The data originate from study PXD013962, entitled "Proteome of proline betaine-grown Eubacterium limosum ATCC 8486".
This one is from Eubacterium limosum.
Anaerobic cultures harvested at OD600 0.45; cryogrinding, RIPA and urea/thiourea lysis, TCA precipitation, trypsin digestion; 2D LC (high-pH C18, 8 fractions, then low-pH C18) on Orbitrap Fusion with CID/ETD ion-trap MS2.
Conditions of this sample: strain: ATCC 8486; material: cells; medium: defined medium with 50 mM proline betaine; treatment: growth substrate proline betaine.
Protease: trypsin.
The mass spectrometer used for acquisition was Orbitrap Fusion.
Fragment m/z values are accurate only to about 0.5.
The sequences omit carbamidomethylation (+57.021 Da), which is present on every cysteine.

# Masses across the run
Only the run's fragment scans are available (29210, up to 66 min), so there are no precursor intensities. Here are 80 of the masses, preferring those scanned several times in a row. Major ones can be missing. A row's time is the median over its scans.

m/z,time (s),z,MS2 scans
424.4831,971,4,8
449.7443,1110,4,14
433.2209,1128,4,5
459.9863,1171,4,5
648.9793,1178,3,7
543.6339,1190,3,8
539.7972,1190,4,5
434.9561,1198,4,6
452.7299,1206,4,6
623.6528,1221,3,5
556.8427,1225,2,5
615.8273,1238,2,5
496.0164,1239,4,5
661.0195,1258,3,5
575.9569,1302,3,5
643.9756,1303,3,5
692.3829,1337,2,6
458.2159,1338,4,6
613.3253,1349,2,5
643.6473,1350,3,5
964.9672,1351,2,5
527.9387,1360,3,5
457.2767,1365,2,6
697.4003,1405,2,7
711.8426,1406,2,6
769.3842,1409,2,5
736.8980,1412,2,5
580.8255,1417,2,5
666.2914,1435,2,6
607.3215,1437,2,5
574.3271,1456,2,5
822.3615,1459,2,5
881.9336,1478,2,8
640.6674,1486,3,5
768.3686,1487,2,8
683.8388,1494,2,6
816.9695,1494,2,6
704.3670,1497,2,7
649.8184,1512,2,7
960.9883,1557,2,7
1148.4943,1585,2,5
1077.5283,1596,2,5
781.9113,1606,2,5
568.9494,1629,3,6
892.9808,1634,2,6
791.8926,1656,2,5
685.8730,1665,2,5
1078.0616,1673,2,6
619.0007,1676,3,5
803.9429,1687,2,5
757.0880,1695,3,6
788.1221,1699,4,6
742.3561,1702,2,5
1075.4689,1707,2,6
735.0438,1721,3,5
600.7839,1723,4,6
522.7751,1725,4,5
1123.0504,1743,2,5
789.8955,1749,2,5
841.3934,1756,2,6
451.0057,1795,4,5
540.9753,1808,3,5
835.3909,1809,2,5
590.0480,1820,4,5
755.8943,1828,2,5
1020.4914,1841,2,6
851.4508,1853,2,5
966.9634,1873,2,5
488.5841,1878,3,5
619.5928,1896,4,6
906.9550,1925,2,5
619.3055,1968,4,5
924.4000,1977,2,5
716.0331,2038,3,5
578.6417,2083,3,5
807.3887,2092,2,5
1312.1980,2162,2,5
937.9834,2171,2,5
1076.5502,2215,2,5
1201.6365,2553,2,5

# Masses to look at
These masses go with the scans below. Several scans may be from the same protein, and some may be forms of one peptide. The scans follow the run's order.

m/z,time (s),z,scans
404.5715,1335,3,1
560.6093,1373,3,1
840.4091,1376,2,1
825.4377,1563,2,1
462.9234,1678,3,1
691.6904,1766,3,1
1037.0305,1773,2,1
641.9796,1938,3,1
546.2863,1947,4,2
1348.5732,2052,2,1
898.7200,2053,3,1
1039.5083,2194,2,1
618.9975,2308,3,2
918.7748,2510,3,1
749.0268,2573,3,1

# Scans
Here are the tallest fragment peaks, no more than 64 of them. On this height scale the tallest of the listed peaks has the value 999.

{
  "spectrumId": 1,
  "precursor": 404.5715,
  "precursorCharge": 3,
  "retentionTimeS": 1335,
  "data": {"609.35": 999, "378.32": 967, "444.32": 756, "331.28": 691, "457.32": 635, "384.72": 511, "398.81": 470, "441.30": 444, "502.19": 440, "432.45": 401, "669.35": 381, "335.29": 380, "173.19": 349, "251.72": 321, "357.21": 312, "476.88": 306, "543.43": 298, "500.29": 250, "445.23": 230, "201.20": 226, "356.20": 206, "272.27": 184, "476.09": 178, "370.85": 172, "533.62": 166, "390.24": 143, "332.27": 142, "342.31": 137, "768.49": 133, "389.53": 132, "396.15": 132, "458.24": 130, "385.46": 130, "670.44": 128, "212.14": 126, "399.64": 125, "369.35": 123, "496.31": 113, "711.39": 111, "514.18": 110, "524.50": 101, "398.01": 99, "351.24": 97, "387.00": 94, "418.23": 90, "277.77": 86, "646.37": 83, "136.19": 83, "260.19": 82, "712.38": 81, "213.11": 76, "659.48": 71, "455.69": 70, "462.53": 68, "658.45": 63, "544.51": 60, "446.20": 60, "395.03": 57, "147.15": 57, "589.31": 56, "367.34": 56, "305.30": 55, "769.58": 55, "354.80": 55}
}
Proposed peptides:
1. KAAADPDVLAIK, probability 99%
Fragment assignments: 136.19 (b(3)++), 147.15 (y(1)+), 260.19 (y(2)+), 272.27 (y(5)++), 277.77 (b(6)++), 331.28 (y(3)+), 335.29 (b(7)++), 342.31 (b(4)+), 378.32 (y(7)++), 384.72 (b(8)++), 398.81 (precursor-H2O+++), 432.45 (b(9)-H2O++), 441.30 (b(9)++), 444.32 (y(4)+), 445.23 (y(4)+ iso1), 457.32 (b(5)+), 458.24 (b(5)+ iso1), 476.88 (b(10)++), 524.50 (b(11)-H2O++), 533.62 (b(11)++ or y(11)-H2O++), 543.43 (y(5)+), 544.51 (y(5)+ iso1), 658.45 (y(6)+), 669.35 (b(7)+), 670.44 (b(7)+ iso1), 768.49 (b(8)+), 769.58 (b(8)+ iso1)

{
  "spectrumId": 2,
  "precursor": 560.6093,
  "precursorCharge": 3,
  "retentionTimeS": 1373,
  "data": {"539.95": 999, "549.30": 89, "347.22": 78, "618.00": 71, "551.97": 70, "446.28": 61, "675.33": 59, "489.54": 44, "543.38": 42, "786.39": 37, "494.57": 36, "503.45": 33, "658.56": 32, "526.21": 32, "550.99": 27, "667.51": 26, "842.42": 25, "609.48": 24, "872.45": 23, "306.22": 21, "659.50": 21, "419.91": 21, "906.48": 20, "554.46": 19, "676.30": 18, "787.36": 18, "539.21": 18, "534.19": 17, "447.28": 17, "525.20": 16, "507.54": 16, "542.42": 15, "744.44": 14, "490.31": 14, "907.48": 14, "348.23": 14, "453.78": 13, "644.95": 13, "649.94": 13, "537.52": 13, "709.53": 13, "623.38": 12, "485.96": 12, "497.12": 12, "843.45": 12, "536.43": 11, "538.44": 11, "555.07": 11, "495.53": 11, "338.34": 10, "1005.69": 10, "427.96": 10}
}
Proposed peptides:
1. YVHLGTGNYNDVTAR, probability 90%
Fragment assignments: 347.22 (y(3)+), 419.91 (y(7)++), 446.28 (y(4)+), 447.28 (y(4)+ iso1), 503.45 (b(9)++), 543.38 (y(5)-H2O+), 618.00 (b(11)++), 667.51 (b(12)++), 675.33 (y(6)+), 676.30 (y(6)+ iso1), 842.42 (b(8)+), 843.45 (b(8)+ iso1)

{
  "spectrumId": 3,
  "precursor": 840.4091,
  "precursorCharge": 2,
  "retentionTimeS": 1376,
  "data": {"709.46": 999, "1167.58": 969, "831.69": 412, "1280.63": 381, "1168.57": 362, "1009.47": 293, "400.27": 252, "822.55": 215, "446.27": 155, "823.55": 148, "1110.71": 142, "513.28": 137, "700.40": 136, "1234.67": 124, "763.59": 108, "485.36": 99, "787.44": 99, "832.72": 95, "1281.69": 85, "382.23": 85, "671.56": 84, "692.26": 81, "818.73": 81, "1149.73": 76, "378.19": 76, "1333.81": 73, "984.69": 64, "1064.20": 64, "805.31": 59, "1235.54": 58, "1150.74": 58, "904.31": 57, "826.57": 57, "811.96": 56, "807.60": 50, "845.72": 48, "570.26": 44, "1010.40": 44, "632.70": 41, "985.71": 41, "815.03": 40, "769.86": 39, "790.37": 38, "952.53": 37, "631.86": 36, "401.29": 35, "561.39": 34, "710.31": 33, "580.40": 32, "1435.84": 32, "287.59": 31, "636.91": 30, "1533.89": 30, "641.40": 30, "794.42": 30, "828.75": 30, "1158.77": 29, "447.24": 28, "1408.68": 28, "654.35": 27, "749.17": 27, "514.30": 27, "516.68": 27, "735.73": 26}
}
Proposed peptides:
1. YVHLGTGNYNDVTAR, probability 99%
Fragment assignments: 382.23 (b(3)-H2O+), 400.27 (b(3)+), 401.29 (b(3)+ iso1), 446.27 (y(4)+), 447.24 (y(4)+ iso1), 485.36 (a(4)+), 513.28 (b(4)+), 514.30 (b(4)+ iso1), 561.39 (y(5)+), 570.26 (b(5)+), 631.86 (y(12)-H2O++), 654.35 (b(6)-NH3+), 671.56 (b(6)+), 700.40 (a(7)+ or y(13)-H2O++), 709.46 (y(13)++), 831.69 (precursor-H2O++), 952.53 (y(8)+), 1009.47 (y(9)+), 1010.40 (y(9)+ iso1), 1110.71 (y(10)+), 1167.58 (y(11)+), 1168.57 (y(11)+ iso1), 1234.67 (b(11)+), 1235.54 (b(11)+ iso1), 1280.63 (y(12)+), 1281.69 (y(12)+ iso1)

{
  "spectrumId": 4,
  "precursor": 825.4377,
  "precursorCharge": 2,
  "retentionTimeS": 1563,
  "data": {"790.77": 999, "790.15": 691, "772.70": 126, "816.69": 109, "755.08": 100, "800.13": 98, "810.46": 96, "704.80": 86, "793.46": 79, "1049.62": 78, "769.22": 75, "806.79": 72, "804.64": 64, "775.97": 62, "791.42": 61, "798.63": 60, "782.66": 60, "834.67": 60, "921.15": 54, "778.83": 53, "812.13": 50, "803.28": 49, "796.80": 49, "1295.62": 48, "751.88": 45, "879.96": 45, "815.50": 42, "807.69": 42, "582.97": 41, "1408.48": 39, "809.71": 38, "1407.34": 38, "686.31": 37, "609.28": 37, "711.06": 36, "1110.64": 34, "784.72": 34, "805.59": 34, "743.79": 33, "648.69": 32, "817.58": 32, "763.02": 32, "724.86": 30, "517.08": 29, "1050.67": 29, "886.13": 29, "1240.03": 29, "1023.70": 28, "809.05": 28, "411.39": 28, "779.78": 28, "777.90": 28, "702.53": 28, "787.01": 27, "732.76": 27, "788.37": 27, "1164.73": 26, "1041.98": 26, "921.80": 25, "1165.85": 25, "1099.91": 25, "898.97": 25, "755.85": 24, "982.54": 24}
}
Proposed peptides:
1. IAGLMDQVNVGYNKK, probability 99%
Fragment assignments: 609.28 (y(5)+), 704.80 (y(12)++), 810.46 (b(8)-H2O+), 816.69 (precursor-H2O++), 1049.62 (y(9)+), 1050.67 (y(9)+ iso1), 1164.73 (y(10)+), 1295.62 (y(11)+)

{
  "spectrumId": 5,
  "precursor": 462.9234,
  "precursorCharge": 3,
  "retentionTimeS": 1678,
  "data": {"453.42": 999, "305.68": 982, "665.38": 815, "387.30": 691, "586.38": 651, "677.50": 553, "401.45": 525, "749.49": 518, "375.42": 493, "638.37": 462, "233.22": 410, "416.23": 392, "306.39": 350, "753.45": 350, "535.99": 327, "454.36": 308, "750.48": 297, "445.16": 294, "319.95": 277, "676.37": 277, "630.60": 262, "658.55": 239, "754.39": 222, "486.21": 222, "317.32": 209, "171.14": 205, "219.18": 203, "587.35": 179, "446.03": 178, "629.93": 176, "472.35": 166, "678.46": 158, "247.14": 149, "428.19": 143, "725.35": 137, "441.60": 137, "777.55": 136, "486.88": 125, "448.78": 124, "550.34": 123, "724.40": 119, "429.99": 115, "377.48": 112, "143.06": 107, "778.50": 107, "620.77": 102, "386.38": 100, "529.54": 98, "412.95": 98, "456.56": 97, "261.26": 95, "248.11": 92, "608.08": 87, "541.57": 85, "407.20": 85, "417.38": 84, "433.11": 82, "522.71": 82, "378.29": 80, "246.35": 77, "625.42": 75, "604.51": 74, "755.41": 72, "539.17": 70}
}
Proposed peptides:
1. AGCHVIYGLVGLK, probability 99%
Fragment assignments: 317.32 (y(3)+), 319.95 (b(6)++), 375.42 (y(7)++), 401.45 (b(7)++), 416.23 (y(4)+), 417.38 (y(4)+ iso1), 429.99 (b(8)++), 486.21 (b(9)++), 529.54 (y(5)+), 535.99 (b(10)++), 586.38 (y(6)+), 587.35 (y(6)+ iso1), 620.77 (b(12)++), 629.93 (y(11)++), 638.37 (b(6)+), 658.55 (y(12)++), 749.49 (y(7)+), 750.48 (y(7)+ iso1)

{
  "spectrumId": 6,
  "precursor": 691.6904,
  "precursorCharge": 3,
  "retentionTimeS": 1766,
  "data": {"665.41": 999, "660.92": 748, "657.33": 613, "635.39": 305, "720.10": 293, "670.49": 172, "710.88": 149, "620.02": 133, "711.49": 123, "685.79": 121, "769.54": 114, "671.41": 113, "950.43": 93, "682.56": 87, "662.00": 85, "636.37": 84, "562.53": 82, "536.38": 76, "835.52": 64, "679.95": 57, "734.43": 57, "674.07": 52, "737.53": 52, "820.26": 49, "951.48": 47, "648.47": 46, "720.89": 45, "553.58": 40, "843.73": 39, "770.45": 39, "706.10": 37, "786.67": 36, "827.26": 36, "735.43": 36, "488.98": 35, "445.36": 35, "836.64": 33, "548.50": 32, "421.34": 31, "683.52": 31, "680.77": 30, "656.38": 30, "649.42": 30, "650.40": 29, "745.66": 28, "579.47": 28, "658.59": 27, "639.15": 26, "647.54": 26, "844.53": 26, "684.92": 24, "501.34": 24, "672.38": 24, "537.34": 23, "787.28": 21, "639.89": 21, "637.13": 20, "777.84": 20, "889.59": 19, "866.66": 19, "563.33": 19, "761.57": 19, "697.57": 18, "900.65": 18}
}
Proposed peptides:
1. LLHHPYQSFDTVVDFVR, probability 99%
Fragment assignments: 421.34 (y(3)+), 501.34 (b(4)+), 536.38 (y(4)+), 537.34 (y(4)+ iso1), 562.53 (b(9)++), 620.02 (b(10)++), 635.39 (y(5)+), 636.37 (y(5)+ iso1), 670.49 (b(11)++), 685.79 (precursor-H2O+++), 710.88 (b(12)-H2O++), 720.10 (b(12)++), 734.43 (y(6)+), 735.43 (y(6)+ iso1), 769.54 (b(13)++), 835.52 (y(7)+), 836.64 (y(7)+ iso1), 950.43 (y(8)+), 951.48 (y(8)+ iso1)

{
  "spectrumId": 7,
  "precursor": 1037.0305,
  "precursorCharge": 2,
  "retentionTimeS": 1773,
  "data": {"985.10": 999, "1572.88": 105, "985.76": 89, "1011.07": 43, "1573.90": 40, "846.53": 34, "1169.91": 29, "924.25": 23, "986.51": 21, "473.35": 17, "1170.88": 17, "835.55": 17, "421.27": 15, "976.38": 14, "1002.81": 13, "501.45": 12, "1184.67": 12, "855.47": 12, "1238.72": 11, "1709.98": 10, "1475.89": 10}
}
Same neutral mass as scan 6, at another charge and at about the same time. Recurring here: that scan's b(4)+, y(3)+ and y(7)+.
Proposed peptides:
1. LLHHPYQSFDTVVDFVR, probability 90%
Fragment assignments: 421.27 (y(3)+), 501.45 (b(4)+), 835.55 (y(7)+), 846.53 (y(14)-H2O++), 924.25 (y(15)++), 1238.72 (b(10)+), 1572.88 (y(13)+), 1573.90 (y(13)+ iso1)

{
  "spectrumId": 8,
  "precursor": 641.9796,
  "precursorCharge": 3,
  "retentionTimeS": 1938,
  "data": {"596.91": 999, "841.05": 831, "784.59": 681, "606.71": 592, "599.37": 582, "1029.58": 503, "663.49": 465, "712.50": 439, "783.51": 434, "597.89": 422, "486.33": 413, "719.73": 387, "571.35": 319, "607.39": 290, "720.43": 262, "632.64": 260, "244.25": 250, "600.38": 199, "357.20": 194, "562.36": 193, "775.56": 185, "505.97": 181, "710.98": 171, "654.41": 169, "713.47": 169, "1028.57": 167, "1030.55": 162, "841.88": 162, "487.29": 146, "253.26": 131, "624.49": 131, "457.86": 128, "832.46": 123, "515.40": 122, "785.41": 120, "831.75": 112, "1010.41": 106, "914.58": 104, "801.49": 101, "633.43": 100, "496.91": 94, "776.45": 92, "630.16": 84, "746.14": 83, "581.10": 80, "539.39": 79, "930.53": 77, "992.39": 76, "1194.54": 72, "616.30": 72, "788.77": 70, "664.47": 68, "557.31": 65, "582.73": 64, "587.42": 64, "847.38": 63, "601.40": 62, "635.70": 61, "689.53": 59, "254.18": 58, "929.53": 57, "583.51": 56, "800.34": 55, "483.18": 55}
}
Proposed peptides:
1. ESKEDEEYMAILEIPK, probability 99%
Fragment assignments: 244.25 (y(2)+), 357.20 (y(3)+), 457.86 (y(8)++), 486.33 (y(4)+), 487.29 (y(4)+ iso1), 496.91 (b(8)-H2O++), 505.97 (b(8)++), 539.39 (y(9)++), 562.36 (b(9)-H2O++), 571.35 (b(9)++), 599.37 (y(5)+), 600.38 (y(5)+ iso1), 606.71 (b(10)++), 654.41 (b(11)-H2O++), 663.49 (b(11)++), 710.98 (b(12)-H2O++), 712.50 (y(6)+), 713.47 (y(6)+ iso1), 719.73 (b(12)++), 775.56 (b(13)-H2O++), 783.51 (y(7)+), 784.59 (b(13)++), 841.05 (b(14)++), 847.38 (b(7)+), 914.58 (y(8)+), 992.39 (b(8)-H2O+), 1010.41 (b(8)+), 1194.54 (b(10)-H2O+)

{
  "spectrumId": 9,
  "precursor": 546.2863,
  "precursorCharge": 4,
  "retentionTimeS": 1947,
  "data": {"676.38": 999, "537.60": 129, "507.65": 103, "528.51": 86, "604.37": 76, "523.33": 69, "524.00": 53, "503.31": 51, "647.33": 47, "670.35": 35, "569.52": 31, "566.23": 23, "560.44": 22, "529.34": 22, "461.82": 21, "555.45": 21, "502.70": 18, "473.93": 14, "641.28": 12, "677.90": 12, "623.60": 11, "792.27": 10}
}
Proposed peptides:
1. GVSENITVHSIVGTFLEHSR, probability 99%
Fragment assignments: 523.33 (y(9)++), 528.51 (y(14)+++ or y(4)+), 569.52 (b(11)++), 676.38 (y(18)+++)

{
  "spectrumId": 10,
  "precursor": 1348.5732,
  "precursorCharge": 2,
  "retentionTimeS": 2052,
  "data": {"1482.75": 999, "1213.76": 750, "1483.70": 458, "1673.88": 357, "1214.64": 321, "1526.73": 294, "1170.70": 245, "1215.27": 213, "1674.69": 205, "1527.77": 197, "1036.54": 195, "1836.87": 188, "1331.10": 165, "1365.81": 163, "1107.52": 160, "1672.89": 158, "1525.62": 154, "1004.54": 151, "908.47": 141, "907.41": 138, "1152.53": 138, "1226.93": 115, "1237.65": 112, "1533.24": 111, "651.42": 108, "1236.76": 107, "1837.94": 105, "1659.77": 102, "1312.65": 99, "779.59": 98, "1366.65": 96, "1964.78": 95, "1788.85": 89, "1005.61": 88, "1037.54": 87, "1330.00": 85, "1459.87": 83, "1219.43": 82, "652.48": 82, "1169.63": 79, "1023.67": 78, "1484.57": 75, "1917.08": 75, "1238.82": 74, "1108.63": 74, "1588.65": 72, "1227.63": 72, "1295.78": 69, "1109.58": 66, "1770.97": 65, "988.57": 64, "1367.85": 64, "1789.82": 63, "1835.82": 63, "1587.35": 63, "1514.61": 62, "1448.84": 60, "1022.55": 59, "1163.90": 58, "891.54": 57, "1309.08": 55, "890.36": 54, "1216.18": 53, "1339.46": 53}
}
Proposed peptides:
1. ELLSCQQ[Deamidated]YFCEEAEQQFEEAR isolated at M+1, probability 70%
2. ELLSCQ[Deamidated]QYFCEEAEQQFEEAR isolated at M+1, probability 20%
Fragment assignments under the best match: 651.42 (y(5)+), 779.59 (y(6)+), 890.36 (y(7)-NH3+), 907.41 (y(7)+), 1023.67 (b(8)+), 1036.54 (y(8)+), 1037.54 (y(8)+ iso1), 1107.52 (y(9)+), 1108.63 (y(9)+ iso1), 1152.53 (b(9)-H2O+), 1170.70 (b(9)+ or y(18)++), 1236.76 (y(10)+), 1312.65 (b(10)-H2O+), 1365.81 (y(11)+), 1366.65 (y(11)+ iso1), 1459.87 (b(11)+), 1525.62 (y(12)+), 1588.65 (b(12)+), 1659.77 (b(13)+), 1672.89 (y(13)+), 1770.97 (b(14)-H2O+), 1788.85 (b(14)+), 1789.82 (b(14)+ iso1), 1835.82 (y(14)+), 1917.08 (b(15)+), 1964.78 (y(15)+)

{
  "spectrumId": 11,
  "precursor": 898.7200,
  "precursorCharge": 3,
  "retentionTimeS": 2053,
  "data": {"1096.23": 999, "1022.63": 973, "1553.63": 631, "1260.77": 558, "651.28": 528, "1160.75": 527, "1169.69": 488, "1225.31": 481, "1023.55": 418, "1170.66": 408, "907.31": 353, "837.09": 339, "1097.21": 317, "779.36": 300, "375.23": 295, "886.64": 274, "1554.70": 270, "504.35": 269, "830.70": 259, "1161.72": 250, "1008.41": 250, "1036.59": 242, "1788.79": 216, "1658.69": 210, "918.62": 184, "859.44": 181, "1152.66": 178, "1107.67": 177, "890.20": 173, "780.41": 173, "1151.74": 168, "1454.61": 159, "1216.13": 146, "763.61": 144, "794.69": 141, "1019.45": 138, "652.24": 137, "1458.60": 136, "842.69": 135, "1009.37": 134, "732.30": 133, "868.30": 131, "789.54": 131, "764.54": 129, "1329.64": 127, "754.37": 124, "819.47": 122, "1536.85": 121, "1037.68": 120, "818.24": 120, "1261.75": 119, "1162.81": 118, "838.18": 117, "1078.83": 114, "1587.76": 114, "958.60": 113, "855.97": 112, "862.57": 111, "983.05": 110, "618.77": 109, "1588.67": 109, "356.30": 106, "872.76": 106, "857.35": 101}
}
Proposed peptides:
1. ELLSCQQYFCEEAEQQFEEAR, probability 99%
Fragment assignments: 356.30 (b(3)+), 375.23 (y(3)+), 504.35 (y(4)+), 618.77 (y(10)++), 651.28 (y(5)+), 652.24 (y(5)+ iso1), 754.37 (y(12)-H2O++), 763.61 (y(12)++), 779.36 (y(6)+), 780.41 (y(6)+ iso1), 794.69 (b(12)++), 837.09 (y(13)++), 859.44 (b(7)+), 907.31 (y(7)+), 918.62 (y(14)++), 958.60 (b(15)++), 1019.45 (y(8)-NH3+), 1022.63 (b(16)++ or b(8)+), 1036.59 (y(8)+), 1037.68 (y(8)+ iso1), 1096.23 (b(17)++), 1107.67 (y(9)+), 1151.74 (b(18)-H2O++ or b(9)-H2O+), 1160.75 (b(18)++), 1169.69 (b(9)+), 1170.66 (b(9)+ iso1), 1216.13 (b(19)-H2O++), 1225.31 (b(19)++), 1260.77 (b(20)++), 1329.64 (b(10)+), 1458.60 (b(11)+), 1587.76 (b(12)+), 1588.67 (b(12)+ iso1), 1658.69 (b(13)+)

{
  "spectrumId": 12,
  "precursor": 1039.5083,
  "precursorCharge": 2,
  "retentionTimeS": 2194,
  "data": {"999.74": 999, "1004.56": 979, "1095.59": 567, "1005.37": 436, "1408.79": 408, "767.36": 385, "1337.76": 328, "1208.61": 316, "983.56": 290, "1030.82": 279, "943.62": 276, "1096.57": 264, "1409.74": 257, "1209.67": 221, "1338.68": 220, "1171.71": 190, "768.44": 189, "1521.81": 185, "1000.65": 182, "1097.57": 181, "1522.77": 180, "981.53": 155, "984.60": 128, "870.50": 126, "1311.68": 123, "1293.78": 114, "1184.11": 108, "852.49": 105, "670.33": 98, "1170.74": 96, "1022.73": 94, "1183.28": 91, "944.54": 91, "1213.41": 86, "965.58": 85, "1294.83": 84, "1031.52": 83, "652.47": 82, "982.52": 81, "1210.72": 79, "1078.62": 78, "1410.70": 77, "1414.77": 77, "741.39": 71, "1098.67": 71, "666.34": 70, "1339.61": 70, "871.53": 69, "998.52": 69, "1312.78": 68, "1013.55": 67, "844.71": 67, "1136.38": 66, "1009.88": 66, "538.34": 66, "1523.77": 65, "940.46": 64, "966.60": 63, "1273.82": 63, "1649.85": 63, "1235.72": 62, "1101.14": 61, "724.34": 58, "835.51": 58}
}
Proposed peptides:
1. TPTEQLAEINTITQEMMK, probability 99%
Fragment assignments: 538.34 (y(4)+), 652.47 (b(6)-H2O+), 666.34 (y(5)+), 670.33 (b(6)+), 724.34 (b(7)-NH3+), 741.39 (b(7)+), 767.36 (y(6)+), 768.44 (y(6)+ iso1), 852.49 (b(8)-H2O+), 870.50 (b(8)+), 871.53 (b(8)+ iso1), 940.46 (y(16)++), 965.58 (b(9)-H2O+), 981.53 (y(8)+), 982.52 (y(8)+ iso1), 983.56 (b(9)+), 984.60 (b(9)+ iso1), 1030.82 (precursor-H2O++), 1078.62 (y(9)-NH3+), 1095.59 (y(9)+), 1096.57 (y(9)+ iso1), 1208.61 (y(10)+), 1209.67 (y(10)+ iso1), 1293.78 (b(12)-H2O+), 1294.83 (b(12)-H2O+ iso1), 1311.68 (b(12)+), 1312.78 (b(12)+ iso1), 1337.76 (y(11)+), 1338.68 (y(11)+ iso1), 1408.79 (y(12)+), 1409.74 (y(12)+ iso1), 1521.81 (y(13)+), 1522.77 (y(13)+ iso1), 1649.85 (y(14)+)

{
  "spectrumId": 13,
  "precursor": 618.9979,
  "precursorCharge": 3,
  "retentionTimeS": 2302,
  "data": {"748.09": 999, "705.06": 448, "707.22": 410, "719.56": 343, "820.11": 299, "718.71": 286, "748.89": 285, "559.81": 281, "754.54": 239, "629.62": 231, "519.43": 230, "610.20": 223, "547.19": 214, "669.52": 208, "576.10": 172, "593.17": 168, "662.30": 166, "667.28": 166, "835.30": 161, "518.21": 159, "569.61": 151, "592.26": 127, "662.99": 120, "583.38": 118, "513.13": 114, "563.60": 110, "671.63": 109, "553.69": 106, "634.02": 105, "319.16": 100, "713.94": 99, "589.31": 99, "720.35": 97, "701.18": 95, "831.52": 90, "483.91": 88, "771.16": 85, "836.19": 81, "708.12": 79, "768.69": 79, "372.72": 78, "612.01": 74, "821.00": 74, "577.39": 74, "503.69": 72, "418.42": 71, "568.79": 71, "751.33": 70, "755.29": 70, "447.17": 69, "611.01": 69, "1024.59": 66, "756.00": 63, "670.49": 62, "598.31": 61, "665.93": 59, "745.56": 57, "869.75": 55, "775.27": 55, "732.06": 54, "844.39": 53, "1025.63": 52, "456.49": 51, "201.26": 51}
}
Proposed peptides:
1. VSGDSPIIAALIEAAQN[Deamidated]GK, probability 95%
Fragment assignments: 319.16 (y(3)+), 447.17 (y(4)+), 456.49 (b(10)++), 513.13 (b(11)++), 518.21 (y(5)+), 569.61 (b(12)++), 589.31 (y(6)+), 634.02 (b(13)++), 669.52 (b(14)++), 705.06 (b(15)++), 751.33 (b(8)-H2O+), 831.52 (y(8)+), 835.30 (y(17)++), 1024.59 (b(11)+), 1025.63 (b(11)+ iso1)

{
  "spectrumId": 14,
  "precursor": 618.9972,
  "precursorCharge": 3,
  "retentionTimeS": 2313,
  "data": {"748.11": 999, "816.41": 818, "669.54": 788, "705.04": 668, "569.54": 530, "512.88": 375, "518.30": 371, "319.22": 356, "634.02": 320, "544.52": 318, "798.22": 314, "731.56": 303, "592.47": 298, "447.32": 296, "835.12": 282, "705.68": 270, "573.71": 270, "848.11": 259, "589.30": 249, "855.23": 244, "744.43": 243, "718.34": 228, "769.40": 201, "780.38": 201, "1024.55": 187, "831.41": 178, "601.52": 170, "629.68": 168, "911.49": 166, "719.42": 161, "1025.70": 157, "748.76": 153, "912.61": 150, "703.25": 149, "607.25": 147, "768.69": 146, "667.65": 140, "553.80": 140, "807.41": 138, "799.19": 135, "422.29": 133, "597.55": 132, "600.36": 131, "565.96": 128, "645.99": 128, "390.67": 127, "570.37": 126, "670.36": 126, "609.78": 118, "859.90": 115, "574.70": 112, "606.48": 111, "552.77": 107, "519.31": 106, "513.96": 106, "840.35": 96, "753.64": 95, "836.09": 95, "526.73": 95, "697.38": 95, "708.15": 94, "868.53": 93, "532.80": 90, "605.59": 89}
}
Same precursor as scan 13 and at about the same time. Recurring here: scan 13's b(14)++, b(15)++, y(3)+, y(4)+, y(5)+, y(6)+, y(8)+ and y(17)++.
Proposed peptides:
1. VSGDSPIIAALIEAAQN[Deamidated]GK, probability 95%
Fragment assignments: 319.22 (y(3)+), 447.32 (y(4)+), 512.88 (b(11)++), 518.30 (y(5)+), 519.31 (y(5)+ iso1), 569.54 (b(12)++), 589.30 (y(6)+), 600.36 (y(12)++), 634.02 (b(13)++), 669.54 (b(14)++), 705.04 (b(15)++), 705.68 (y(14)++), 718.34 (y(7)+), 769.40 (b(8)+), 831.41 (y(8)+), 835.12 (y(17)++), 855.23 (b(18)++), 911.49 (b(10)+), 1024.55 (b(11)+)

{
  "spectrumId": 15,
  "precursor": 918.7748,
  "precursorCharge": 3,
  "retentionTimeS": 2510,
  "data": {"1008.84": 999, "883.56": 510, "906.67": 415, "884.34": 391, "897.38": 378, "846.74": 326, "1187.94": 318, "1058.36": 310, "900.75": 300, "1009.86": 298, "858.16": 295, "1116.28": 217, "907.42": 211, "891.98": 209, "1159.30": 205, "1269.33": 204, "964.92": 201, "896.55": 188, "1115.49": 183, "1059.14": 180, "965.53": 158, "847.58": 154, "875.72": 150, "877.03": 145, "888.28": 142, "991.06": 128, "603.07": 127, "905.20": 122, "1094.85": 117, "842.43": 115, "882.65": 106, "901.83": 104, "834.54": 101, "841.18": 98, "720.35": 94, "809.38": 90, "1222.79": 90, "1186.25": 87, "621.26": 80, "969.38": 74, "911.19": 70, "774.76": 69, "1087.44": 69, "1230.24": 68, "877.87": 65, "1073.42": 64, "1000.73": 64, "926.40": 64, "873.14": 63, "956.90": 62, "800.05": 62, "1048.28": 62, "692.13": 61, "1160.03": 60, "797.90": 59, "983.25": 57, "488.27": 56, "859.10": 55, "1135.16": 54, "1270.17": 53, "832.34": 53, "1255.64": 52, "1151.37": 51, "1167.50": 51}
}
Proposed peptides:
1. ESYGSDVSTLFNVLSGYSHYTLWK isolated at M+1, probability 98%
Fragment assignments: 621.26 (b(6)-H2O+ or y(10)++), 720.35 (b(7)-H2O+), 846.74 (y(22)+++), 858.16 (y(14)++), 875.72 (y(23)+++), 926.40 (b(9)+), 964.92 (y(16)++), 1008.84 (y(17)++), 1058.36 (y(18)++), 1115.49 (y(19)++), 1159.30 (y(20)++), 1187.94 (y(21)++), 1269.33 (y(22)++)

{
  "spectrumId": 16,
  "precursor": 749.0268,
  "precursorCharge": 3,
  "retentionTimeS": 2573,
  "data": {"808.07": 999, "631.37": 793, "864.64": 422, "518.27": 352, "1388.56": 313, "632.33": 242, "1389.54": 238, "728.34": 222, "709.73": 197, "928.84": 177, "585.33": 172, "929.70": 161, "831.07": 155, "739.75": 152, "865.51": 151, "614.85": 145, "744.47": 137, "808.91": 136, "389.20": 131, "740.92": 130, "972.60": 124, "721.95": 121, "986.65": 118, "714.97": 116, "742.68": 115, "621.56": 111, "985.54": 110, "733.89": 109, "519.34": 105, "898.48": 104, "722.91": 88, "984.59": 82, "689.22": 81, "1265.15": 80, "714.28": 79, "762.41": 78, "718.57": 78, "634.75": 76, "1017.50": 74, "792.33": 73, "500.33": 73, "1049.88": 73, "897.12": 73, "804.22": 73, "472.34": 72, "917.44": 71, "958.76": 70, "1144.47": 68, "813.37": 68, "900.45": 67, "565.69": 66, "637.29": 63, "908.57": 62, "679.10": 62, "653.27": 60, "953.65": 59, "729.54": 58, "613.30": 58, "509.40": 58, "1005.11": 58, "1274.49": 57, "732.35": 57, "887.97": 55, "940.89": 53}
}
Proposed peptides:
1. N[Deamidated]GDLAIDEDEAEDLLIEIEK, probability 85%
2. another sequence or form, probability 15%
Fragment assignments: 389.20 (y(3)+), 472.34 (b(5)+), 500.33 (y(4)-H2O+), 518.27 (y(4)+), 519.34 (y(4)+ iso1), 585.33 (b(6)+), 613.30 (y(5)-H2O+), 631.37 (y(5)+), 632.33 (y(5)+ iso1), 637.29 (b(12)++), 744.47 (y(6)+), 808.07 (b(15)++), 831.07 (y(14)++), 864.64 (b(16)++), 928.84 (b(17)++), 972.60 (y(8)+), 985.54 (b(18)++), 1144.47 (b(11)+), 1388.56 (b(13)+), 1389.54 (b(13)+ iso1)

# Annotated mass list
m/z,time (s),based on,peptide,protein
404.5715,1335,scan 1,KAAADPDVLAIK,ppk
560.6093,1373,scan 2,YVHLGTGNYNDVTAR,ppk
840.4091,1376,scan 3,YVHLGTGNYNDVTAR,ppk
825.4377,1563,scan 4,IAGLMDQVNVGYNKK,ppk
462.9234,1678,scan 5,AGCHVIYGLVGLK,ppk
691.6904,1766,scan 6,LLHHPYQSFDTVVDFVR,ppk
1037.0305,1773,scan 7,LLHHPYQSFDTVVDFVR,ppk
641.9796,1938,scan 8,ESKEDEEYMAILEIPK,ppk
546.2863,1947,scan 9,GVSENITVHSIVGTFLEHSR,ppk
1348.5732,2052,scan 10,ELLSCQQ[Deamidated]YFCEEAEQQFEEAR isolated at M+1 (uncertain),ppk
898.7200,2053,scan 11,ELLSCQQYFCEEAEQQFEEAR,ppk
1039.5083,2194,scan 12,TPTEQLAEINTITQEMMK,ppk
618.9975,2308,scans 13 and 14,VSGDSPIIAALIEAAQN[Deamidated]GK,ppk
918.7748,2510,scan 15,ESYGSDVSTLFNVLSGYSHYTLWK isolated at M+1,ppk
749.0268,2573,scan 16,N[Deamidated]GDLAIDEDEAEDLLIEIEK,ppk

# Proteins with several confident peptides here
- Scans 1, 2, 3, 4, 5, 6, 7, 8, 9, 10, 11, 12, 13, 14, 15 and 16: 12 peptides of Polyphosphate kinase (ppk, A0AAC9QRU7). These scans cover residues 53-67, 73-90, 175-190, 240-259, 350-378, 384-402, 429-441, 460-474, 486-509, 583-602 and 677-697 of its 708 residues.